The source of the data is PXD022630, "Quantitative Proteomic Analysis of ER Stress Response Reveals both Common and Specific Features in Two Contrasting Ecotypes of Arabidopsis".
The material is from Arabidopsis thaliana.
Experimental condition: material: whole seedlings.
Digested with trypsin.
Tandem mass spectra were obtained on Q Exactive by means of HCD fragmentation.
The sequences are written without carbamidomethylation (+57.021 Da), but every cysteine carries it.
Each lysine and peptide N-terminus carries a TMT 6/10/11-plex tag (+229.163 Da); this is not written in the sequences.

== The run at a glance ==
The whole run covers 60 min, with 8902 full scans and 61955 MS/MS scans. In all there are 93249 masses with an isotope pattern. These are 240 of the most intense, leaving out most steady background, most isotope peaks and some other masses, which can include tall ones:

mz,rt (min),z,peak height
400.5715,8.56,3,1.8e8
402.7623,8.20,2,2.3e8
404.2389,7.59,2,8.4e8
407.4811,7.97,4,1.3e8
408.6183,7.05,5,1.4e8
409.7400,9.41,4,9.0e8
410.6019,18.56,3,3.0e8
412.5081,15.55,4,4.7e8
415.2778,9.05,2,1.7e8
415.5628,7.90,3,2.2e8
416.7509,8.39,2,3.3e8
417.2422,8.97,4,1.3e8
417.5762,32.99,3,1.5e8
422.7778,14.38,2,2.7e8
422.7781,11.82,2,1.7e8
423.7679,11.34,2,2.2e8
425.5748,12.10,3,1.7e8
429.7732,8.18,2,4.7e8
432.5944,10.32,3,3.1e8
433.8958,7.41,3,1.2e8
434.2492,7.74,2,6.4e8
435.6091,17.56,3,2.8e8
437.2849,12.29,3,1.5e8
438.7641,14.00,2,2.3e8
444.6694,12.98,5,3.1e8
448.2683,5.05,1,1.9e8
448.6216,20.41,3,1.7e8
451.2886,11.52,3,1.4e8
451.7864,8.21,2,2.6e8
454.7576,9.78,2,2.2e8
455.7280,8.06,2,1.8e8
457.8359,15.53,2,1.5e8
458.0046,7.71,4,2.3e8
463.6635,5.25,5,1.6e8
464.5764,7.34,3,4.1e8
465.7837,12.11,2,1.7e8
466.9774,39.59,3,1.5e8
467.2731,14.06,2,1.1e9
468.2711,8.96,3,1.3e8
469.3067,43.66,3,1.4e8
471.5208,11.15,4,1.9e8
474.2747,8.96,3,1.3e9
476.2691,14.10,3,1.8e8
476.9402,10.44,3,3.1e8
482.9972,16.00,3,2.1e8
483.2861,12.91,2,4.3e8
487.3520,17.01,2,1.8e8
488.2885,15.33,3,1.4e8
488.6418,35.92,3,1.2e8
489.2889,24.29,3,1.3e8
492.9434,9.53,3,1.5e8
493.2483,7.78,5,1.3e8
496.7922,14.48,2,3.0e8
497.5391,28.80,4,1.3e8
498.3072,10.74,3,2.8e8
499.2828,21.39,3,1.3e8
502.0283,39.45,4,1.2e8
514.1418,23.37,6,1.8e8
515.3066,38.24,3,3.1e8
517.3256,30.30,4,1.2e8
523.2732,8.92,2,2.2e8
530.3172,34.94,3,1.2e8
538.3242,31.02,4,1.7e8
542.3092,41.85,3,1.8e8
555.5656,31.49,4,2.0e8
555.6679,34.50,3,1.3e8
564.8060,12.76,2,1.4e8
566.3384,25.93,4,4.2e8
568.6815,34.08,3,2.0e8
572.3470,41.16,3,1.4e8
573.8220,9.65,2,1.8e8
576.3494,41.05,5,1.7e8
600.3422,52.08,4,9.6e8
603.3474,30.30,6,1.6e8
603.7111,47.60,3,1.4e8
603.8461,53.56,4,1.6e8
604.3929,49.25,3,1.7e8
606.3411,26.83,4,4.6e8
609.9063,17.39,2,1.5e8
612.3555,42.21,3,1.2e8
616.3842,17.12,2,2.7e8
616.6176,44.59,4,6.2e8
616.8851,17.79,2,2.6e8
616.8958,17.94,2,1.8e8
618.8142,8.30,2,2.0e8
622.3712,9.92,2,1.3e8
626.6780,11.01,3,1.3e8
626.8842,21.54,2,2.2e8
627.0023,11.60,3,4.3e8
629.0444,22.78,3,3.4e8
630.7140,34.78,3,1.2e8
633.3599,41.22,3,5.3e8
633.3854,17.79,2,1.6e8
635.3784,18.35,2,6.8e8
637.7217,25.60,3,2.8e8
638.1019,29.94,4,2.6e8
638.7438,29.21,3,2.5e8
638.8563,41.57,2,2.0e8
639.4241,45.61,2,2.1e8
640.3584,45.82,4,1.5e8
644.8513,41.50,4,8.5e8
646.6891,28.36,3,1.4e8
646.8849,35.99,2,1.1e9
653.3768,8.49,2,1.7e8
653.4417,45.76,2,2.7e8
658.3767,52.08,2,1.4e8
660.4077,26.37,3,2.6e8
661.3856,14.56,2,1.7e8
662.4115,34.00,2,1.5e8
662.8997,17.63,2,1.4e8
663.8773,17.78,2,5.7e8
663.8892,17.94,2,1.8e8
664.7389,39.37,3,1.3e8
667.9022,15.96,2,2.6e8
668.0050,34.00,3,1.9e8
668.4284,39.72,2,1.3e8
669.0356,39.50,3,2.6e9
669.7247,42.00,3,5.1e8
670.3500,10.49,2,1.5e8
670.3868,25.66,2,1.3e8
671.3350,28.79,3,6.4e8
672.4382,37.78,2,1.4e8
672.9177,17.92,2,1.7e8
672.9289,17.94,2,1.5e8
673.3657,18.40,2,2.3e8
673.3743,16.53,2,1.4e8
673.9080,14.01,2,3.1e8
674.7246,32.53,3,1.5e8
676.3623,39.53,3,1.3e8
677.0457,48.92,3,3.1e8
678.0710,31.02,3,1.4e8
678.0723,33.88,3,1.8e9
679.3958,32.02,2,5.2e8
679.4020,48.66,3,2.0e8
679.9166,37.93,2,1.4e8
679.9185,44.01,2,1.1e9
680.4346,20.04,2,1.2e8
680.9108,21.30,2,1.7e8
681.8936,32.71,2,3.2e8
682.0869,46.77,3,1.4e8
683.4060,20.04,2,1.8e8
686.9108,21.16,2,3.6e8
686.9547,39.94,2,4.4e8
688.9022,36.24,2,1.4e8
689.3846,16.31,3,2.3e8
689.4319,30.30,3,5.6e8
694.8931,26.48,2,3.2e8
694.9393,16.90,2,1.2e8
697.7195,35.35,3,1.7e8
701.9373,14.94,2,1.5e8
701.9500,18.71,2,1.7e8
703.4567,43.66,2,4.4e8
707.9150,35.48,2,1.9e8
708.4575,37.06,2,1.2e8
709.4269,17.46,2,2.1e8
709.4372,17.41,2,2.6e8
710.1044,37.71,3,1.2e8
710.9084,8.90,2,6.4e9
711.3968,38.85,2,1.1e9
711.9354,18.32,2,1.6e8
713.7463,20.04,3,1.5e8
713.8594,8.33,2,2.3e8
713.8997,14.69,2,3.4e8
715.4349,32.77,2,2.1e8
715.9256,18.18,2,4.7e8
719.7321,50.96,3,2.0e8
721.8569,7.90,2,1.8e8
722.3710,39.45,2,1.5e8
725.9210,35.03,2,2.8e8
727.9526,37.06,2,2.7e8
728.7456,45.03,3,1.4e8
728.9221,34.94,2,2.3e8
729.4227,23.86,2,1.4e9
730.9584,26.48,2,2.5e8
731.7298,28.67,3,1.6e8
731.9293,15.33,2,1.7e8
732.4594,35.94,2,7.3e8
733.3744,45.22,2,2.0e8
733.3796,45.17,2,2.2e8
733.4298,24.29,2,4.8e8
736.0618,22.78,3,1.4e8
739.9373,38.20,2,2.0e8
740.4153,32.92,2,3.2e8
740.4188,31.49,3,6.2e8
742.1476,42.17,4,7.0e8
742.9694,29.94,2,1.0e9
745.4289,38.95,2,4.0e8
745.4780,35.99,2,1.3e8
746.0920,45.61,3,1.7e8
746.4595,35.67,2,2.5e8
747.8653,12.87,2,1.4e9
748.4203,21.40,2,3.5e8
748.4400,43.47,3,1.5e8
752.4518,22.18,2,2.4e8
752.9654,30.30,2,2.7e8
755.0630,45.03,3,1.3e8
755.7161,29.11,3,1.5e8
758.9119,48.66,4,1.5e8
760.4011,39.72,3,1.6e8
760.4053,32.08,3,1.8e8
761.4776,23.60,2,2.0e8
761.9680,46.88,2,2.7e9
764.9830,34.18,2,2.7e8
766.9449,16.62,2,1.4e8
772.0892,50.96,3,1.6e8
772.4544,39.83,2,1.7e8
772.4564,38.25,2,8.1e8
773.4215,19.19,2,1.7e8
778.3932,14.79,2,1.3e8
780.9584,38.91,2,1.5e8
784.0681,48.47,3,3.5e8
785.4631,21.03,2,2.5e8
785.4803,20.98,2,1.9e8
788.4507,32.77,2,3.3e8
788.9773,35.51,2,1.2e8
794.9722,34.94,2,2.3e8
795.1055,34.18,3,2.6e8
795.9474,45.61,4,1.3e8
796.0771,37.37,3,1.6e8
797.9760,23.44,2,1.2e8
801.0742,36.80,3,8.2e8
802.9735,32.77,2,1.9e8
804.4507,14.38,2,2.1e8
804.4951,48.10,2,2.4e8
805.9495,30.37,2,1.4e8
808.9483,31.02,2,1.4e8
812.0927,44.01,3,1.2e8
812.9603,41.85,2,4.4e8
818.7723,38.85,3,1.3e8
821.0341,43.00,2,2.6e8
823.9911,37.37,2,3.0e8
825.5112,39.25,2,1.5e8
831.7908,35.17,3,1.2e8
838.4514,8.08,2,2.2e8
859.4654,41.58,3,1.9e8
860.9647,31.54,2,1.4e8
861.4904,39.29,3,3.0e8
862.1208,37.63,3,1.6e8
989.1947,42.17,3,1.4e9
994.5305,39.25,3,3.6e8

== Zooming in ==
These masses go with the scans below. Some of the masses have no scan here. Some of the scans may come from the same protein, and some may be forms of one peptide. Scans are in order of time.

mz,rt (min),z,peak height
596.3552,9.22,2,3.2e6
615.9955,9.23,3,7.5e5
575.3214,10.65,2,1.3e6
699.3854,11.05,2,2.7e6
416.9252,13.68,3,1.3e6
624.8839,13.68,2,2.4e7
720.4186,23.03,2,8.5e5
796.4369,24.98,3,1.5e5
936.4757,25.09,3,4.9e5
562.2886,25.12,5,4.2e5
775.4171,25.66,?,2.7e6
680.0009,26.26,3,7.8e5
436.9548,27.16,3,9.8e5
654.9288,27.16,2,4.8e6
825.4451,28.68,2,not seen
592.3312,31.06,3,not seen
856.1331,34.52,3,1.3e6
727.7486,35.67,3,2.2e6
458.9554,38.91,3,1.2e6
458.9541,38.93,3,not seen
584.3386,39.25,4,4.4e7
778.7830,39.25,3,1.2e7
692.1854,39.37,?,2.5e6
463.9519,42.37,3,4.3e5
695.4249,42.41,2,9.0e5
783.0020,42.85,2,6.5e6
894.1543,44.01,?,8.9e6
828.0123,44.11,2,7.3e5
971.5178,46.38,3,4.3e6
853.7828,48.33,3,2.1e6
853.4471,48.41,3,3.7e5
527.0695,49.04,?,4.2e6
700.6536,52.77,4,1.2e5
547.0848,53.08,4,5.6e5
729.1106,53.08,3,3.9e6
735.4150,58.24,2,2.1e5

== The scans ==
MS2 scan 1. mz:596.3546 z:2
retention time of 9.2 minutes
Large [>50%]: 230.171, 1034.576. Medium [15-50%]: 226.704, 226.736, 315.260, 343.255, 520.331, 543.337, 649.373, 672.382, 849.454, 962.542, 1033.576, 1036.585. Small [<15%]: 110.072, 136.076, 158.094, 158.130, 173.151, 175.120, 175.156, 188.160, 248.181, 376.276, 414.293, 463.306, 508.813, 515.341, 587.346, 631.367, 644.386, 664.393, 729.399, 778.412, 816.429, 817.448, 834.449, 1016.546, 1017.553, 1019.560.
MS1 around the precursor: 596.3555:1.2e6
Peptide: IAEEGSK
Confidence in the match: high, 90%
Other possibilities: none
Explained peaks: 376.276 = y1, 463.306 = y2, 520.331 = y3, 649.373 = y4, 778.412 = y5, 849.454 = y6, 343.255 = b1, 414.293 = b2, 543.337 = b3, 672.382 = b4, 729.399 = b5, 816.429 = b6, 631.367 = y4-H2O, 315.260 = a1, 515.341 = a3, 644.386 = a4, 587.346 = precursor-H2O++, 230.171 = cleaved tag

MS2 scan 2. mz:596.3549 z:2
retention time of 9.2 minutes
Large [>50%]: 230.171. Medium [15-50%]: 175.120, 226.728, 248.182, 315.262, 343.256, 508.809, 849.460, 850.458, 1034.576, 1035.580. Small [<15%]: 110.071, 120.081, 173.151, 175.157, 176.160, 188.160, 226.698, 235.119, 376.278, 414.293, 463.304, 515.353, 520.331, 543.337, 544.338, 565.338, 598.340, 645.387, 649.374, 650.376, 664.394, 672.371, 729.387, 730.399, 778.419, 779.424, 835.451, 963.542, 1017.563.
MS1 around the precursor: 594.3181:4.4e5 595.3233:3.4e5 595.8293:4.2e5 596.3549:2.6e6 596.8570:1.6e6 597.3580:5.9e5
Same precursor as scan 1 and at about the same time. Shared peaks include that scan's b1, b2, b3, y1, y3, y4, y5 and y6.
Peptide: IAEEGSK
Confidence in the match: high, 90%
Other possibilities: none
Explained peaks: 376.278 = y1, 520.331 = y3, 649.374 = y4, 778.419 = y5, 849.460 = y6, 343.256 = b1, 414.293 = b2, 543.337 = b3, 315.262 = a1, 230.171 = cleaved tag

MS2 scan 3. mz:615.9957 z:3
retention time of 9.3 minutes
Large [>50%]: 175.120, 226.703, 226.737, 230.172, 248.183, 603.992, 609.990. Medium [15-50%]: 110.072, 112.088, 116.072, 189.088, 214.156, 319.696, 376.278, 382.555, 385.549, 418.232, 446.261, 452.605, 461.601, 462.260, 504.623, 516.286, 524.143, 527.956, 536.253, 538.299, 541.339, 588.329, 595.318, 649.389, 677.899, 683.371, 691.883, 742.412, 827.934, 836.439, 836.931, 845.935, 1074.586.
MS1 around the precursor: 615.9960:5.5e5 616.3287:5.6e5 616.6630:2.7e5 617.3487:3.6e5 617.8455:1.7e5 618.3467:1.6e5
Peptide: unknown

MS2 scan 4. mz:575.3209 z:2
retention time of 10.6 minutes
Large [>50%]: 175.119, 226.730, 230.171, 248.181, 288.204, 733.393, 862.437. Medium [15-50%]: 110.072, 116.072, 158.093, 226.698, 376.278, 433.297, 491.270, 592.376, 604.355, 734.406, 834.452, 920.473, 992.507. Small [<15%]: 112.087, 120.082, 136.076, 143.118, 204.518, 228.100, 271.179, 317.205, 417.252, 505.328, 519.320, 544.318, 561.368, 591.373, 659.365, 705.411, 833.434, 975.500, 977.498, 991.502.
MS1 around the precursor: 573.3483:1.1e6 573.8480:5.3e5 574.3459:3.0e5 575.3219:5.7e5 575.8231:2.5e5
Peptide: SSSLEEIR
Confidence in the match: high, 90%
Other possibilities: none
Explained peaks: 175.119 = y1, 288.204 = y2, 417.252 = y3, 659.365 = y5, 833.434 = y7, 317.205 = b1, 491.270 = b3, 604.355 = b4, 733.393 = b5, 862.437 = b6, 975.500 = b7, 158.093 = y1-NH3, 271.179 = y2-NH3, 834.452 = a6, 112.087 = imm(R-NH3), 230.171 = cleaved tag, 734.406 = b5 isotope

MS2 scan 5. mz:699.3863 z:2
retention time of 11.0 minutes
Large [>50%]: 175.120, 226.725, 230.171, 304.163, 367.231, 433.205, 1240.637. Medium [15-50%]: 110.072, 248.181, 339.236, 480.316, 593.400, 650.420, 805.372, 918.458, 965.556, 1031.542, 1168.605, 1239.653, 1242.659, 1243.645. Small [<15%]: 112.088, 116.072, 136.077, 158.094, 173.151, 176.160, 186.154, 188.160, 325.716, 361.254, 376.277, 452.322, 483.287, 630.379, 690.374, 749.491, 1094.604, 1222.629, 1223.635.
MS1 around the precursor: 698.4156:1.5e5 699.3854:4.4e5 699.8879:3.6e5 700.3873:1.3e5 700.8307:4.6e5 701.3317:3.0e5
Peptide: HLLGVTDEER
Confidence in the match: very high, 99%
Other possibilities: none
Explained peaks: 175.120 = y1, 304.163 = y2, 433.205 = y3, 805.372 = y7, 918.458 = y8, 1031.542 = y9, 367.231 = b1, 480.316 = b2, 593.400 = b3, 650.420 = b4, 749.491 = b5, 483.287 = b7++, 1094.604 = b8, 158.094 = y1-NH3, 339.236 = a1, 452.322 = a2, 690.374 = precursor-H2O++, 110.072 = imm(H), 112.088 = imm(R-NH3), 230.171 = cleaved tag

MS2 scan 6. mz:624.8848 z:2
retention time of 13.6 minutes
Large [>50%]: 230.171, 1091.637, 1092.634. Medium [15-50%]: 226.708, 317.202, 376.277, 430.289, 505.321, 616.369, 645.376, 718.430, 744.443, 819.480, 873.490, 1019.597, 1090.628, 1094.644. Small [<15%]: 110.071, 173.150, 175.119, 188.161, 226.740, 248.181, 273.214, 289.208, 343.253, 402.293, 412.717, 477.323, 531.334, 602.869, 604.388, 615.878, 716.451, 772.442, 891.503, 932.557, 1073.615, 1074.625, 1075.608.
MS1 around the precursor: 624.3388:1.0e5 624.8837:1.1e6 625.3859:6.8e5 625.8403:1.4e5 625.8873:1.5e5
Peptide: SLTNVEK
Confidence in the match: very high, 99%
Other possibilities: none
Explained peaks: 376.277 = y1, 505.321 = y2, 604.388 = y3, 718.430 = y4, 819.480 = y5, 932.557 = y6, 317.202 = b1, 430.289 = b2, 531.334 = b3, 645.376 = b4, 744.443 = b5, 873.490 = b6, 289.208 = a1, 402.293 = a2, 716.451 = a5, 615.878 = precursor-H2O++, 616.369 = precursor-NH3++, 230.171 = cleaved tag

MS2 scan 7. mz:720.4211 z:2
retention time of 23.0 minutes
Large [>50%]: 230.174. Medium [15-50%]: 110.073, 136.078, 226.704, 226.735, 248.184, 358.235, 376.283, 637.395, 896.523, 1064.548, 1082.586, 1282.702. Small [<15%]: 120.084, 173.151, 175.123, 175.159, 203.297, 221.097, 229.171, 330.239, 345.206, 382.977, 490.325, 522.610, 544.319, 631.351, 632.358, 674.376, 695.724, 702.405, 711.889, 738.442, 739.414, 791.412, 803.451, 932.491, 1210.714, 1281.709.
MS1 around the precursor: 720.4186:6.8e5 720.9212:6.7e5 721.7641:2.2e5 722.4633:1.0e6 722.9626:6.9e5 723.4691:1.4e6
Peptide: QWSATFNK
Confidence in the match: very high, 99%
Other possibilities: none
Explained peaks: 376.283 = y1, 490.325 = y2, 637.395 = y3, 738.442 = y4, 896.523 = y6, 1082.586 = y7, 358.235 = b1, 544.319 = b2, 631.351 = b3, 702.405 = b4, 803.451 = b5, 1064.548 = b7, 932.491 = b6-H2O, 330.239 = a1, 711.889 = precursor-NH3++, 120.084 = imm(F), 230.174 = cleaved tag

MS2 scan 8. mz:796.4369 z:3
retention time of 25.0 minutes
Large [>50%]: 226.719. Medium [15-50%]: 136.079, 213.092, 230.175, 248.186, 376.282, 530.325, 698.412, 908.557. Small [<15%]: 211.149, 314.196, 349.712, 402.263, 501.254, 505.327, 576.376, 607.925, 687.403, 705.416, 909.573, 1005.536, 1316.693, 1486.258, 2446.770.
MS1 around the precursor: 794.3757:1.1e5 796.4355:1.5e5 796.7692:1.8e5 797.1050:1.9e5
Peptide: ATQPAPLYPDVGQDEAEK
Confidence in the match: very high, 99%
Other possibilities: none
Explained peaks: 376.282 = y1, 505.327 = y2, 576.376 = y3, 705.416 = y4, 1005.536 = y7, 1316.693 = y10, 402.263 = b2, 530.325 = b3, 698.412 = b5, 908.557 = b7, 687.403 = y4-H2O, 211.149 = internal PL, 213.092 = internal PD, 136.079 = imm(Y), 230.175 = cleaved tag, 909.573 = b7 isotope

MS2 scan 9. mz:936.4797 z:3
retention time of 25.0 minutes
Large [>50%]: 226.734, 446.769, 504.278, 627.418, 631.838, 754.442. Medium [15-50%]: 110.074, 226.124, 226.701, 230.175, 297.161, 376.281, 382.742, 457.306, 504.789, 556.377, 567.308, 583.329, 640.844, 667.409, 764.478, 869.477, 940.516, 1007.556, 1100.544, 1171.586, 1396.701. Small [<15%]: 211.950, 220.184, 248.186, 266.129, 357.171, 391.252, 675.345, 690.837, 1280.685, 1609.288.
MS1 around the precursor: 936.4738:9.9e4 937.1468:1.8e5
Peptide: NLVAHQDWSMPQACADSYQK
Confidence in the match: very high, 99%
Other possibilities: none
Explained peaks: 376.281 = y1, 667.409 = y3, 754.442 = y4, 869.477 = y5, 940.516 = y6, 1100.544 = y7, 1171.586 = y8, 1396.701 = y10, 457.306 = b2, 556.377 = b3, 627.418 = b4, 764.478 = b5, 382.742 = b5++, 446.769 = b6++, 1007.556 = b7, 1280.685 = b9, 640.844 = b9++, 631.838 = b9-H2O++, 226.124 = internal PQ, 266.129 = internal HQ, 297.161 = internal PQA, 357.171 = internal MPQ, 110.074 = imm(H), 230.175 = cleaved tag

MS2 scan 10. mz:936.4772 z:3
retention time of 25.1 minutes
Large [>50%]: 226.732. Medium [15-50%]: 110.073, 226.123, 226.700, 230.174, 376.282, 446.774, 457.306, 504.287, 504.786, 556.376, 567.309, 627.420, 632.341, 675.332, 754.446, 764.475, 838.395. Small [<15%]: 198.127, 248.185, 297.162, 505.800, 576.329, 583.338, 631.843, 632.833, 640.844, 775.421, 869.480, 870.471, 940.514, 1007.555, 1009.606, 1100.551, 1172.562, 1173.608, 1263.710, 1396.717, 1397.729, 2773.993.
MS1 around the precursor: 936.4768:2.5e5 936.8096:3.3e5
Same precursor as scan 9 and at about the same time. Recurring here: scan 9's b7, b9++, y1, y4, y5, y6, y7 and y10.
Peptide: NLVAHQDWSMPQACADSYQK
Confidence in the match: very high, 99%
Other possibilities: none
Explained peaks: 376.282 = y1, 754.446 = y4, 869.480 = y5, 940.514 = y6, 1100.551 = y7, 1396.717 = y10, 457.306 = b2, 556.376 = b3, 627.420 = b4, 764.475 = b5, 446.774 = b6++, 1007.555 = b7, 504.287 = b7++, 640.844 = b9++, 631.843 = b9-H2O++, 632.341 = b9-NH3++, 198.127 = internal PQ-CO, 226.123 = internal PQ, 297.162 = internal PQA, 110.073 = imm(H), 230.174 = cleaved tag, 632.833 = b9-NH3++ isotope, 1397.729 = y10 isotope

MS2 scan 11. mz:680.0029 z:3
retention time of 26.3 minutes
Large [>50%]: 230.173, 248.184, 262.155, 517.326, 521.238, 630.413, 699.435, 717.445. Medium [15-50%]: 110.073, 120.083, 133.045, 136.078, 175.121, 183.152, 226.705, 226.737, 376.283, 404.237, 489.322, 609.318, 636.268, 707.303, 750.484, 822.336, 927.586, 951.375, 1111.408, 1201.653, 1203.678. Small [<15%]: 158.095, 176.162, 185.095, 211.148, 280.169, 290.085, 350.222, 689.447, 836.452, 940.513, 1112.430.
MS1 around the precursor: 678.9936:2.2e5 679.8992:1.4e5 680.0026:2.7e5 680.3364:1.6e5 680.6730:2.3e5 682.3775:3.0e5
Peptide: SSILSPLCEDADSGDSR
Confidence in the match: very high, 99%
Other possibilities: none
Explained peaks: 175.121 = y1, 262.155 = y2, 521.238 = y5, 636.268 = y6, 707.303 = y7, 822.336 = y8, 951.375 = y9, 1111.408 = y10, 404.237 = b2, 517.326 = b3, 630.413 = b4, 717.445 = b5, 927.586 = b7, 158.095 = y1-NH3, 699.435 = b5-H2O, 689.447 = a5, 183.152 = internal PL-CO, 185.095 = internal SP, 211.148 = internal PL, 290.085 = internal CE, 133.045 = imm(C(cam)), 230.173 = cleaved tag, 1112.430 = y10 isotope

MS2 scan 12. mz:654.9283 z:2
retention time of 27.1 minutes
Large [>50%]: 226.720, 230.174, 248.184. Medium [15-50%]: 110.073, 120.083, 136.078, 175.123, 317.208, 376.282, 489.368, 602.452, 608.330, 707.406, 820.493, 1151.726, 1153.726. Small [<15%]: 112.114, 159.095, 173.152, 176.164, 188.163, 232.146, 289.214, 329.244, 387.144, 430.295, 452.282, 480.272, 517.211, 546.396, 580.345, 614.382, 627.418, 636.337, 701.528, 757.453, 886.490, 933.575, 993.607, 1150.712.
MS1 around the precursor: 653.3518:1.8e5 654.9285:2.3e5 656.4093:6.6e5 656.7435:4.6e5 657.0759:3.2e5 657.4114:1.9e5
Peptide: SYQVLLK
Confidence in the match: very high, 99%
Other possibilities: none
Explained peaks: 376.282 = y1, 489.368 = y2, 602.452 = y3, 701.528 = y4, 317.208 = b1, 480.272 = b2, 608.330 = b3, 707.406 = b4, 820.493 = b5, 933.575 = b6, 289.214 = a1, 452.282 = a2, 580.345 = a3, 136.078 = imm(Y), 230.174 = cleaved tag

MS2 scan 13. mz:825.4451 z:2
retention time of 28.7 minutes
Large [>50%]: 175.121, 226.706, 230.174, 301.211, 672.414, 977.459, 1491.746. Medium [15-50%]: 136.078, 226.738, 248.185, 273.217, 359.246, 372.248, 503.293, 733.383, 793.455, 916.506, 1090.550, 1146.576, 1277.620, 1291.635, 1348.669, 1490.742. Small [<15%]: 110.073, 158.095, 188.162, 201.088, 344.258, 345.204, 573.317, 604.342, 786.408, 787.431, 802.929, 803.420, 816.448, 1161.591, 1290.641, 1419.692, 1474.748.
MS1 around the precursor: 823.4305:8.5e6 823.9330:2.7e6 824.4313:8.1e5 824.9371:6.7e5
Peptide: AAMTEEDLAELAR isolated at M+1
Confidence in the match: very high, 99%
Other possibilities: none
Explained peaks: 175.121 = y1, 359.246 = y3, 672.414 = y6, 787.431 = y7, 1146.576 = y10, 1277.620 = y11, 1348.669 = y12, 301.211 = b1, 372.248 = b2, 503.293 = b3, 604.342 = b4, 733.383 = b5, 977.459 = b7, 1090.550 = b8, 1161.591 = b9, 1290.641 = b10, 1474.748 = b12, 158.095 = y1-NH3, 273.217 = a1, 344.258 = a2, 201.088 = internal AE, 230.174 = cleaved tag, 1291.635 = b10 isotope

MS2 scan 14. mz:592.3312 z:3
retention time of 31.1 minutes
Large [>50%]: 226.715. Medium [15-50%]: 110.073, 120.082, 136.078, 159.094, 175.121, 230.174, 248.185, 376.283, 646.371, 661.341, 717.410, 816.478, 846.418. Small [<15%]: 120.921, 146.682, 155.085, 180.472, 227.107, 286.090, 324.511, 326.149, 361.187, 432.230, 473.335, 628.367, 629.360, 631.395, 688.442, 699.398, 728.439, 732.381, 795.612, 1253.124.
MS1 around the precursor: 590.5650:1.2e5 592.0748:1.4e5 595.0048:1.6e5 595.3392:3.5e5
Peptide: DSLTAVLNATQAADR
Confidence in the match: very high, 99%
Other possibilities: none
Explained peaks: 175.121 = y1, 361.187 = y3, 661.341 = y6, 732.381 = y7, 846.418 = y8, 432.230 = b2, 646.371 = b4, 717.410 = b5, 816.478 = b6, 628.367 = b4-H2O, 699.398 = b5-H2O, 230.174 = cleaved tag, 629.360 = b4-H2O isotope

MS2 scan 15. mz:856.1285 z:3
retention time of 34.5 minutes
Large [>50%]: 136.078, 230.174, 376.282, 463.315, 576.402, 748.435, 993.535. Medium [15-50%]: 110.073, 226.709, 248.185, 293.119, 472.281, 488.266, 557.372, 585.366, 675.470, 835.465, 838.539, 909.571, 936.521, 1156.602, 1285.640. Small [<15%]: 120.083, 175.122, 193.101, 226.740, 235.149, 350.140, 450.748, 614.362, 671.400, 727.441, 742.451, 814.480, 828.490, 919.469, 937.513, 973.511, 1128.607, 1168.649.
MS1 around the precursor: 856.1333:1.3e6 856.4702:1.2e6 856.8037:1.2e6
Peptide: AGNIYSTGYELDGSAYVISK
Confidence in the match: very high, 99%
Other possibilities: none
Explained peaks: 376.282 = y1, 463.315 = y2, 576.402 = y3, 675.470 = y4, 838.539 = y5, 909.571 = y6, 1168.649 = y9, 472.281 = b3, 585.366 = b4, 748.435 = b5, 835.465 = b6, 936.521 = b7, 993.535 = b8, 1156.602 = b9, 1285.640 = b10, 557.372 = a4, 1128.607 = a9, 293.119 = internal YE, 350.140 = internal GYE, 136.078 = imm(Y), 230.174 = cleaved tag, 937.513 = b7 isotope

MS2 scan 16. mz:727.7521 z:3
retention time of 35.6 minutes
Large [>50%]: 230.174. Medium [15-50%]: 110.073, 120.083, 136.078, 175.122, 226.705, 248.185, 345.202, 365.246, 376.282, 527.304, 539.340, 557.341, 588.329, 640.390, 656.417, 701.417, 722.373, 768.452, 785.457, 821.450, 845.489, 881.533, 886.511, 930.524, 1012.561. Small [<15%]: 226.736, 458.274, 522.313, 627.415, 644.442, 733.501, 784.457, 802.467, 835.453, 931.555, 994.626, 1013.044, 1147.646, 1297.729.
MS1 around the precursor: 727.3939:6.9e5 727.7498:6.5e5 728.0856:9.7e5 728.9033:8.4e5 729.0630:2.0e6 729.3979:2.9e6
Peptide: N[+0.9840]SVGLTQQEILQLPTGPR
Confidence in the match: very high, 99%
Other possibilities: none
Explained peaks: 175.122 = y1, 527.304 = y5, 640.390 = y6, 768.452 = y7, 881.533 = y8, 994.626 = y9, 345.202 = b1, 588.329 = b4, 701.417 = b5, 802.467 = b6, 930.524 = b7, 784.457 = b6-H2O, 230.174 = cleaved tag

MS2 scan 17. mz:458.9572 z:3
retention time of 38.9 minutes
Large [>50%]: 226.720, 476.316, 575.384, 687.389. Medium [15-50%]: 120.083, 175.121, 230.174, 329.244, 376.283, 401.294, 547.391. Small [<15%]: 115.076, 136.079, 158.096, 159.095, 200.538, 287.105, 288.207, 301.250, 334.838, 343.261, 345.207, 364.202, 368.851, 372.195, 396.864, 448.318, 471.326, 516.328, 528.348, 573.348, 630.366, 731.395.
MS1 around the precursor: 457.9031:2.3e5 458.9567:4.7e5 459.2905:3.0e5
Peptide: VFVIGGGDILR
Confidence in the match: very high, 99%
Other possibilities: none
Explained peaks: 175.121 = y1, 288.207 = y2, 401.294 = y3, 516.328 = y4, 573.348 = y5, 630.366 = y6, 687.389 = y7, 329.244 = b1, 476.316 = b2, 575.384 = b3, 158.096 = y1-NH3, 301.250 = a1, 448.318 = a2, 547.391 = a3, 287.105 = internal GGGD, 120.083 = imm(F), 230.174 = cleaved tag

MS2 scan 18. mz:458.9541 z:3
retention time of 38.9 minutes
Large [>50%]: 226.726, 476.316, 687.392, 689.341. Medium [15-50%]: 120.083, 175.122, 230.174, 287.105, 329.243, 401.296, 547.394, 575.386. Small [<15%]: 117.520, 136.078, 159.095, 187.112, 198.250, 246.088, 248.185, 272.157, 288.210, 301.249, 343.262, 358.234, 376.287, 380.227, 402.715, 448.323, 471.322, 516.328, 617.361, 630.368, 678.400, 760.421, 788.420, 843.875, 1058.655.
Same precursor as scan 17 and at about the same time. The peaks in common include that scan's b2, b3, y1, y2, y3, y4, y6 and y7.
Peptide: VFVIGGGDILR
Confidence in the match: very high, 99%
Other possibilities: none
Explained peaks: 175.122 = y1, 288.210 = y2, 401.296 = y3, 516.328 = y4, 630.368 = y6, 687.392 = y7, 329.243 = b1, 476.316 = b2, 575.386 = b3, 301.249 = a1, 448.323 = a2, 547.394 = a3, 287.105 = internal GGGD, 120.083 = imm(F), 230.174 = cleaved tag

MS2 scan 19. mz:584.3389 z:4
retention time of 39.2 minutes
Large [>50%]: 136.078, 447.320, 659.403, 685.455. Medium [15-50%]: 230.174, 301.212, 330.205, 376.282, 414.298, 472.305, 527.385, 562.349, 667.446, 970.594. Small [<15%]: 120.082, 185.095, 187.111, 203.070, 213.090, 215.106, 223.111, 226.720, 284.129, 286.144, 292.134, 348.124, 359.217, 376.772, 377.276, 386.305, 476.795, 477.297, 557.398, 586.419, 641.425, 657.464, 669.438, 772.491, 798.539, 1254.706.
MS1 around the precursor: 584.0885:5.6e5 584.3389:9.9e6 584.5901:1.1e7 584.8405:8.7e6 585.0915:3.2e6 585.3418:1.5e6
Peptide: AIIGTIGDVDSYQLPDAK
Confidence in the match: very high, 99%
Other possibilities: none
Explained peaks: 376.282 = y1, 447.320 = y2, 562.349 = y3, 659.403 = y4, 330.205 = y4++, 772.491 = y5, 301.212 = b1, 414.298 = b2, 527.385 = b3, 685.455 = b5, 798.539 = b6, 970.594 = b8, 667.446 = b5-H2O, 386.305 = a2, 657.464 = a5, 185.095 = internal PD-CO, 187.111 = internal DV-CO, 203.070 = internal DS, 213.090 = internal PD, 215.106 = internal DV, 284.129 = internal PDA, 286.144 = internal IGD, 292.134 = internal YQ, 136.078 = imm(Y), 230.174 = cleaved tag

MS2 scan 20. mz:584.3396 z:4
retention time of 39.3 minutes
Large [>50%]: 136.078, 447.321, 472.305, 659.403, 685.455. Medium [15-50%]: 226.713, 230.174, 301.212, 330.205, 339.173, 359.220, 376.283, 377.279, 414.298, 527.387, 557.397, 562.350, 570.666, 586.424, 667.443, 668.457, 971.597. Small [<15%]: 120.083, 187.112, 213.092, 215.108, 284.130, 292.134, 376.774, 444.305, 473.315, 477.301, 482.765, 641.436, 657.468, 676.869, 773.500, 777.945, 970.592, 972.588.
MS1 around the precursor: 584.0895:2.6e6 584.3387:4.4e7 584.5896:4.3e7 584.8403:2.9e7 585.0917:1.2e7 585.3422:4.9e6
Same precursor as scan 19 and at about the same time. Shared peaks include that scan's b3, b5, b8, y1, y2, y3, y4 and y4++.
Peptide: AIIGTIGDVDSYQLPDAK
Confidence in the match: very high, 99%
Other possibilities: none
Explained peaks: 376.283 = y1, 447.321 = y2, 562.350 = y3, 659.403 = y4, 330.205 = y4++, 301.212 = b1, 414.298 = b2, 527.387 = b3, 685.455 = b5, 970.592 = b8, 667.443 = b5-H2O, 657.468 = a5, 187.112 = internal DV-CO, 213.092 = internal PD, 215.108 = internal DV, 284.130 = internal PDA, 292.134 = internal YQ, 136.078 = imm(Y), 230.174 = cleaved tag

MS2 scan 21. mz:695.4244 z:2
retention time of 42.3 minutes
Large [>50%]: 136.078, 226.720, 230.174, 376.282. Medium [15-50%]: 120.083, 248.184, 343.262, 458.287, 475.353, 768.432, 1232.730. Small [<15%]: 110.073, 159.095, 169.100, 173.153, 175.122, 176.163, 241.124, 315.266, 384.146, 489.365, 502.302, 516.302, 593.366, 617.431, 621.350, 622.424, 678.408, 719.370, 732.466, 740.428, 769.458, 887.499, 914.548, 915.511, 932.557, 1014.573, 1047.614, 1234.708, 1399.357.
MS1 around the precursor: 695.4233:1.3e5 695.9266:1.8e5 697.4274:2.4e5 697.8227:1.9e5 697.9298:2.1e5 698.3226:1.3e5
Peptide: LDYFFVK
Confidence in the match: very high, 99%
Other possibilities: none
Explained peaks: 376.282 = y1, 475.353 = y2, 622.424 = y3, 932.557 = y5, 1047.614 = y6, 343.262 = b1, 458.287 = b2, 621.350 = b3, 768.432 = b4, 915.511 = b5, 1014.573 = b6, 315.266 = a1, 593.366 = a3, 740.428 = a4, 887.499 = a5, 120.083 = imm(F), 136.078 = imm(Y), 230.174 = cleaved tag

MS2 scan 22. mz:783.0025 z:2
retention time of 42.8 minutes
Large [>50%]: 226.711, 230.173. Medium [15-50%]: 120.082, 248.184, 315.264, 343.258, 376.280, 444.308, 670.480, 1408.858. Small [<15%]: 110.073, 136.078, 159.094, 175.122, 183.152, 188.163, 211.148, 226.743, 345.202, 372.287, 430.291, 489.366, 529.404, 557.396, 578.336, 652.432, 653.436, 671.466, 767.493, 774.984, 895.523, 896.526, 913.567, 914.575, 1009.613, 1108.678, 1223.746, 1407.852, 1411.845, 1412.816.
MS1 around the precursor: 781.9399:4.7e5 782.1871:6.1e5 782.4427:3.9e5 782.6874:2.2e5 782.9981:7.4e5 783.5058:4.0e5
Peptide: LTILNEYLK
Confidence in the match: very high, 99%
Other possibilities: none
Explained peaks: 376.280 = y1, 489.366 = y2, 652.432 = y3, 895.523 = y5, 343.258 = b1, 444.308 = b2, 557.396 = b3, 670.480 = b4, 913.567 = b6, 767.493 = b5-NH3, 315.264 = a1, 529.404 = a3, 136.078 = imm(Y), 230.173 = cleaved tag

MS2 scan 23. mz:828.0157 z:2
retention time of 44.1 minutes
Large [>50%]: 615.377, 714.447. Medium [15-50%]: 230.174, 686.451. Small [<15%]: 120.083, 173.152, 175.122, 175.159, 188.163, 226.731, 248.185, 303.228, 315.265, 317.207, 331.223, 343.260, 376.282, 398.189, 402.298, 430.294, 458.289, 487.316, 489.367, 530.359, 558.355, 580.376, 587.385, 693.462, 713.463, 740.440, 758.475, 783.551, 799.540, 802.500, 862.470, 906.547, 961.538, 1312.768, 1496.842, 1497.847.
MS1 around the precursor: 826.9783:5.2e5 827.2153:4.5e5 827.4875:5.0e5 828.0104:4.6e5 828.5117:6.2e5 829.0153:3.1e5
Peptide: LPWNLPTDLK
Confidence in the match: high, 90%
Other possibilities: none
Explained peaks: 376.282 = y1, 489.367 = y2, 802.500 = y5, 1312.768 = y9, 343.260 = b1, 740.440 = b4, 315.265 = a1, 230.174 = cleaved tag
Likely co-fragmented peptide: IDMATTVLGFK, charge 2, m/z 827.50; its peaks: 458.289 = b2, 580.376 = y3, 693.462 = y4, 862.470 = b6, 961.538 = b7

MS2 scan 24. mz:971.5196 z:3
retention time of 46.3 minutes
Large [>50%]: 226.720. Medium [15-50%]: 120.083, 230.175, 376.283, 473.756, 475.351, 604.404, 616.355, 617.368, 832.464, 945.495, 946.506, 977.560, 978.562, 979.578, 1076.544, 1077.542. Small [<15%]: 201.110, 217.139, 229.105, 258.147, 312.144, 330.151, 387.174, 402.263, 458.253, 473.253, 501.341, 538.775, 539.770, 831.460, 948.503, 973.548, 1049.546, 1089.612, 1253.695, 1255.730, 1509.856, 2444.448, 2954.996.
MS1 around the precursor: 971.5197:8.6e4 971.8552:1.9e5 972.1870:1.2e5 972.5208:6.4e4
Peptide: unidentified

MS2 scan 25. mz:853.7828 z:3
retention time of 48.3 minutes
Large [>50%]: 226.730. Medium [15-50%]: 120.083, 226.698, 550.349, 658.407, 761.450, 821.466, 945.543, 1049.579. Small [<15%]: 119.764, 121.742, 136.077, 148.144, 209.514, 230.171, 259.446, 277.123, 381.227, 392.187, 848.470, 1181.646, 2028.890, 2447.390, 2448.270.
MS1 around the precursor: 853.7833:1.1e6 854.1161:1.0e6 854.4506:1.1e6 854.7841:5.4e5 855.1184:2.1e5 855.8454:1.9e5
Peptide: VLSEYLDMFEASPSPNSSK
Confidence in the match: high, 90%
Other possibilities: none
Explained peaks: 550.349 = y3, 761.450 = y5, 381.227 = y5++, 848.470 = y6, 945.543 = y7, 658.407 = b4, 821.466 = b5, 1049.579 = b7, 277.123 = internal FE, 392.187 = internal YLD, 120.083 = imm(F), 136.077 = imm(Y), 230.171 = cleaved tag

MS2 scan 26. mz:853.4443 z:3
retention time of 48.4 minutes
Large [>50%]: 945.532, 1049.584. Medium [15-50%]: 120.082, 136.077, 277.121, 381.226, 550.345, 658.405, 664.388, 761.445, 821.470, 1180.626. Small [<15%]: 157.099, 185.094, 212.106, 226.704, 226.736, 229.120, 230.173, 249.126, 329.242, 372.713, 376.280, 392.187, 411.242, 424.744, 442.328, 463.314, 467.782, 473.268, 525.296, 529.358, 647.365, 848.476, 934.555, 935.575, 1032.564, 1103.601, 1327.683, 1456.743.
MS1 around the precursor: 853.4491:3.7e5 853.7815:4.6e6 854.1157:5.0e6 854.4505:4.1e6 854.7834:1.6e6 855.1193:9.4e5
Peptide: no confident match

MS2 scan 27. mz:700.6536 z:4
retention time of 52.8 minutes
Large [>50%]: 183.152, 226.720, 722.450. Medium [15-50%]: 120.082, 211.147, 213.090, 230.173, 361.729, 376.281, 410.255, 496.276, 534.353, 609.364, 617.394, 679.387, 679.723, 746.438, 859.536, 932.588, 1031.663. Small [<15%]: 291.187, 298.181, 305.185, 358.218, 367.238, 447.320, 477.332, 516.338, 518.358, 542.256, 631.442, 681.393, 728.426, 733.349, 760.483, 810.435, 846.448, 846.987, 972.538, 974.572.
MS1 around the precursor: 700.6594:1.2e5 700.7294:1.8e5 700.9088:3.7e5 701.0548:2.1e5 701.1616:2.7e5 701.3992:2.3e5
Peptide: HELLPLVPLFCQSLLEM[+15.9949]GTK
Confidence in the match: very high, 99%
Other possibilities: none
Explained peaks: 376.281 = y1, 477.332 = y2, 534.353 = y3, 681.393 = y4, 810.435 = y5, 367.238 = b1, 496.276 = b2, 609.364 = b3, 305.185 = b3++, 722.450 = b4, 361.729 = b4++, 410.255 = b5++, 932.588 = b6, 1031.663 = b7, 516.338 = b7++, 617.394 = y4-CH4SO, 746.438 = y5-CH4SO, 183.152 = internal LP-CO, 211.147 = internal LP, 358.218 = internal PLF, 733.349 = internal PLFCQS, 120.082 = imm(F), 230.173 = cleaved tag

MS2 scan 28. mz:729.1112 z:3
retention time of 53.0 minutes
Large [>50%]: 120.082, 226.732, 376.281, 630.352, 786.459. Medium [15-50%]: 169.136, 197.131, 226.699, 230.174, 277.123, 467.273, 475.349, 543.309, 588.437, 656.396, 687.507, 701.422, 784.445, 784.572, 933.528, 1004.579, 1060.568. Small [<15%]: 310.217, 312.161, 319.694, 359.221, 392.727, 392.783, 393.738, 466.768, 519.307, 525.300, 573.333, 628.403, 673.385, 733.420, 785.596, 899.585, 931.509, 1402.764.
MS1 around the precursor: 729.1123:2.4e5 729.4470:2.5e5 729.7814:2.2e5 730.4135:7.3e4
Peptide: EPSLQFELLDPVLVK
Confidence in the match: very high, 99%
Other possibilities: none
Explained peaks: 376.281 = y1, 475.349 = y2, 588.437 = y3, 687.507 = y4, 784.572 = y5, 392.783 = y5++, 899.585 = y6, 701.422 = y10++, 359.221 = b1, 543.309 = b3, 656.396 = b4, 784.445 = b5, 931.509 = b6, 1060.568 = b7, 525.300 = b3-H2O, 628.403 = a4, 169.136 = internal PV-CO, 197.131 = internal PV, 277.123 = internal FE, 310.217 = internal PVL, 312.161 = internal DPV, 120.082 = imm(F), 230.174 = cleaved tag

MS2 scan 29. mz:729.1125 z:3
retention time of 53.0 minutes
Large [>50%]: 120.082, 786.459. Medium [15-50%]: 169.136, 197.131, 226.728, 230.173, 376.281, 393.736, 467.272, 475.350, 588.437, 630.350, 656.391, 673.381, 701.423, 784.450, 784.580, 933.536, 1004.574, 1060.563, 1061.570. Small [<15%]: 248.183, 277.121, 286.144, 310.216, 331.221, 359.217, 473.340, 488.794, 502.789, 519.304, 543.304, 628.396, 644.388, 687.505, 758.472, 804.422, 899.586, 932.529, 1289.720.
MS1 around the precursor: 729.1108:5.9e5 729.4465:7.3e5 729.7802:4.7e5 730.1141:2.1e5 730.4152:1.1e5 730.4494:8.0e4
The same precursor as scan 28 and at about the same time. Shared peaks include that scan's b4, b5, b7, y1, y2, y3, y4 and y6.
Peptide: EPSLQFELLDPVLVK
Confidence in the match: very high, 99%
Other possibilities: none
Explained peaks: 376.281 = y1, 475.350 = y2, 588.437 = y3, 687.505 = y4, 899.586 = y6, 359.217 = b1, 543.304 = b3, 656.391 = b4, 784.450 = b5, 1060.563 = b7, 331.221 = a1, 628.396 = a4, 169.136 = internal PV-CO, 197.131 = internal PV, 277.121 = internal FE, 310.216 = internal PVL, 120.082 = imm(F), 230.173 = cleaved tag, 1061.570 = b7 isotope

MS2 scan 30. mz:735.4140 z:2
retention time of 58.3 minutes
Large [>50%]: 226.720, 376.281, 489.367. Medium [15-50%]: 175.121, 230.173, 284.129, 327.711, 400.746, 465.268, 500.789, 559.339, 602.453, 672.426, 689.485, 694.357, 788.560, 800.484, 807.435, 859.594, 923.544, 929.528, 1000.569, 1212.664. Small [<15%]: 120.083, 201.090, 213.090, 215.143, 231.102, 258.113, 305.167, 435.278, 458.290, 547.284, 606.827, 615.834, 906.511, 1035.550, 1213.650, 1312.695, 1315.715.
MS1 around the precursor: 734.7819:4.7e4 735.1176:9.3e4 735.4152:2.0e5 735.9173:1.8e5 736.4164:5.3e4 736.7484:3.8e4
Peptide: AMDFLVELFR
Confidence in the match: high, 90%
Other possibilities: none
Explained peaks: 175.121 = y1, 435.278 = y3, 923.544 = y7, 547.284 = b3, 694.357 = b4, 807.435 = b5, 906.511 = b6, 1035.550 = b7, 305.167 = y2-NH3, 120.083 = imm(F), 230.173 = cleaved tag
Likely co-fragmented peptide: DITLQEAETIAVSILK, charge 3, m/z 734.78; its peaks: 376.281 = y1, 458.290 = b2, 489.367 = y2, 559.339 = b3, 602.453 = y3, 672.426 = b4, 689.485 = y4, 788.560 = y5, 800.484 = b5, 859.594 = y6, 929.528 = b6, 1000.569 = b7

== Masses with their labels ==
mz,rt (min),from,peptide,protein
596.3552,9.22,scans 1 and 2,IAEEGSK,PREP1
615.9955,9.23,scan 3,not assigned,-
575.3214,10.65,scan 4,SSSLEEIR,PREP1 (or a close relative)
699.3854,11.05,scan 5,HLLGVTDEER,PREP1
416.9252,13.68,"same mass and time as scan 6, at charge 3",SLTNVEK,PREP1
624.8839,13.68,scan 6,SLTNVEK,PREP1
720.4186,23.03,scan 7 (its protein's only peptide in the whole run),QWSATFNK,Beta-D-xylosidase (A0A7G2FHC2) (rests on one peptide)
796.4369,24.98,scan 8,ATQPAPLYPDVGQDEAEK,PREP1
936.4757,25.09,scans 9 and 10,NLVAHQDWSMPQACADSYQK,GLTP1
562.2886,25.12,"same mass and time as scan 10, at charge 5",NLVAHQDWSMPQACADSYQK,GLTP1
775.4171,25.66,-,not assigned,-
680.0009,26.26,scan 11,SSILSPLCEDADSGDSR,CAMTA2
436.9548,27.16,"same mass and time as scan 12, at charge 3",SYQVLLK,MFL1
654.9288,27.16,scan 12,SYQVLLK,MFL1
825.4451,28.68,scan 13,AAMTEEDLAELAR isolated at M+1,PREP1
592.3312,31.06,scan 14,DSLTAVLNATQAADR,CAMTA2
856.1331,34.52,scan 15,AGNIYSTGYELDGSAYVISK,PREP1
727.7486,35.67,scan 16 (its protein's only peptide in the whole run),N[+0.9840]SVGLTQQEILQLPTGPR,EIF4B1 (A0A178VCE6) (rests on one peptide)
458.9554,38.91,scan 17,VFVIGGGDILR,THY-1 (or a close relative)
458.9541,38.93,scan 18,VFVIGGGDILR,THY-1 (or a close relative)
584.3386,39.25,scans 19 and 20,AIIGTIGDVDSYQLPDAK,PREP1 (or a close relative)
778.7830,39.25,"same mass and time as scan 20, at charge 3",AIIGTIGDVDSYQLPDAK,PREP1 (or a close relative)
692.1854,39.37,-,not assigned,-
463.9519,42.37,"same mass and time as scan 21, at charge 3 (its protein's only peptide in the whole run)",LDYFFVK,At3g01660 (Q9SS89) (rests on one peptide)
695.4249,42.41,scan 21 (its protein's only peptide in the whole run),LDYFFVK,At3g01660 (Q9SS89) (rests on one peptide)
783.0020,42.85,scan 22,LTILNEYLK,MFL1
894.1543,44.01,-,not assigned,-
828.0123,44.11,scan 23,LPWNLPTDLK,THY-1 (or a close relative)
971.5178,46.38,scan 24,not assigned,-
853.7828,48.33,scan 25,VLSEYLDMFEASPSPNSSK,PREP1
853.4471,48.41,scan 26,not assigned,-
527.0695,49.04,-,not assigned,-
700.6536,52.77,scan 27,HELLPLVPLFCQSLLEM[+15.9949]GTK,PREP1
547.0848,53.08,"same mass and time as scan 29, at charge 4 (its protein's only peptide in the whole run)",EPSLQFELLDPVLVK,PUX2 (rests on one peptide)
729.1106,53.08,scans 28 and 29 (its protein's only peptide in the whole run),EPSLQFELLDPVLVK,PUX2 (rests on one peptide)
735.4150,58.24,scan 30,AMDFLVELFR,GLTP1

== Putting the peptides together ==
- Scans 1, 2, 4, 5, 6, 8, 13, 15, 19, 20, 25 and 27: 10 peptides of Presequence protease 1, chloroplastic/mitochondrial (PREP1, Q9LJL3). These scans cover residues 87-104, 336-354, 538-544, 589-601, 673-692, 827-834, 853-859, 902-921, 989-1006 and 1014-1023 of its 1080 residues. 2 of the peptides could also come from a close relative.
- Scans 9, 10 and 30: 2 peptides of Glycolipid transfer protein 1 (GLTP1, O22797). These scans cover residues 103-132 of its 202 residues.
- Scans 11 and 14: 2 peptides of Calmodulin-binding transcription activator 2 (CAMTA2, Q6NPP4). These scans cover residues 168-184 and 807-821 of its 1050 residues.
- Scans 12 and 22: 2 peptides of Protein MITOFERRINLIKE 1, chloroplastic (MFL1, Q9FHX2). These scans cover residues 244-250 and 391-399 of its 412 residues.
- Scans 17, 18 and 23: 2 peptides of Bifunctional dihydrofolate reductase-thymidylate synthase 1 (THY-1, Q05762). These scans cover residues 40-49 and 131-141 of its 519 residues. Each could also come from a close relative.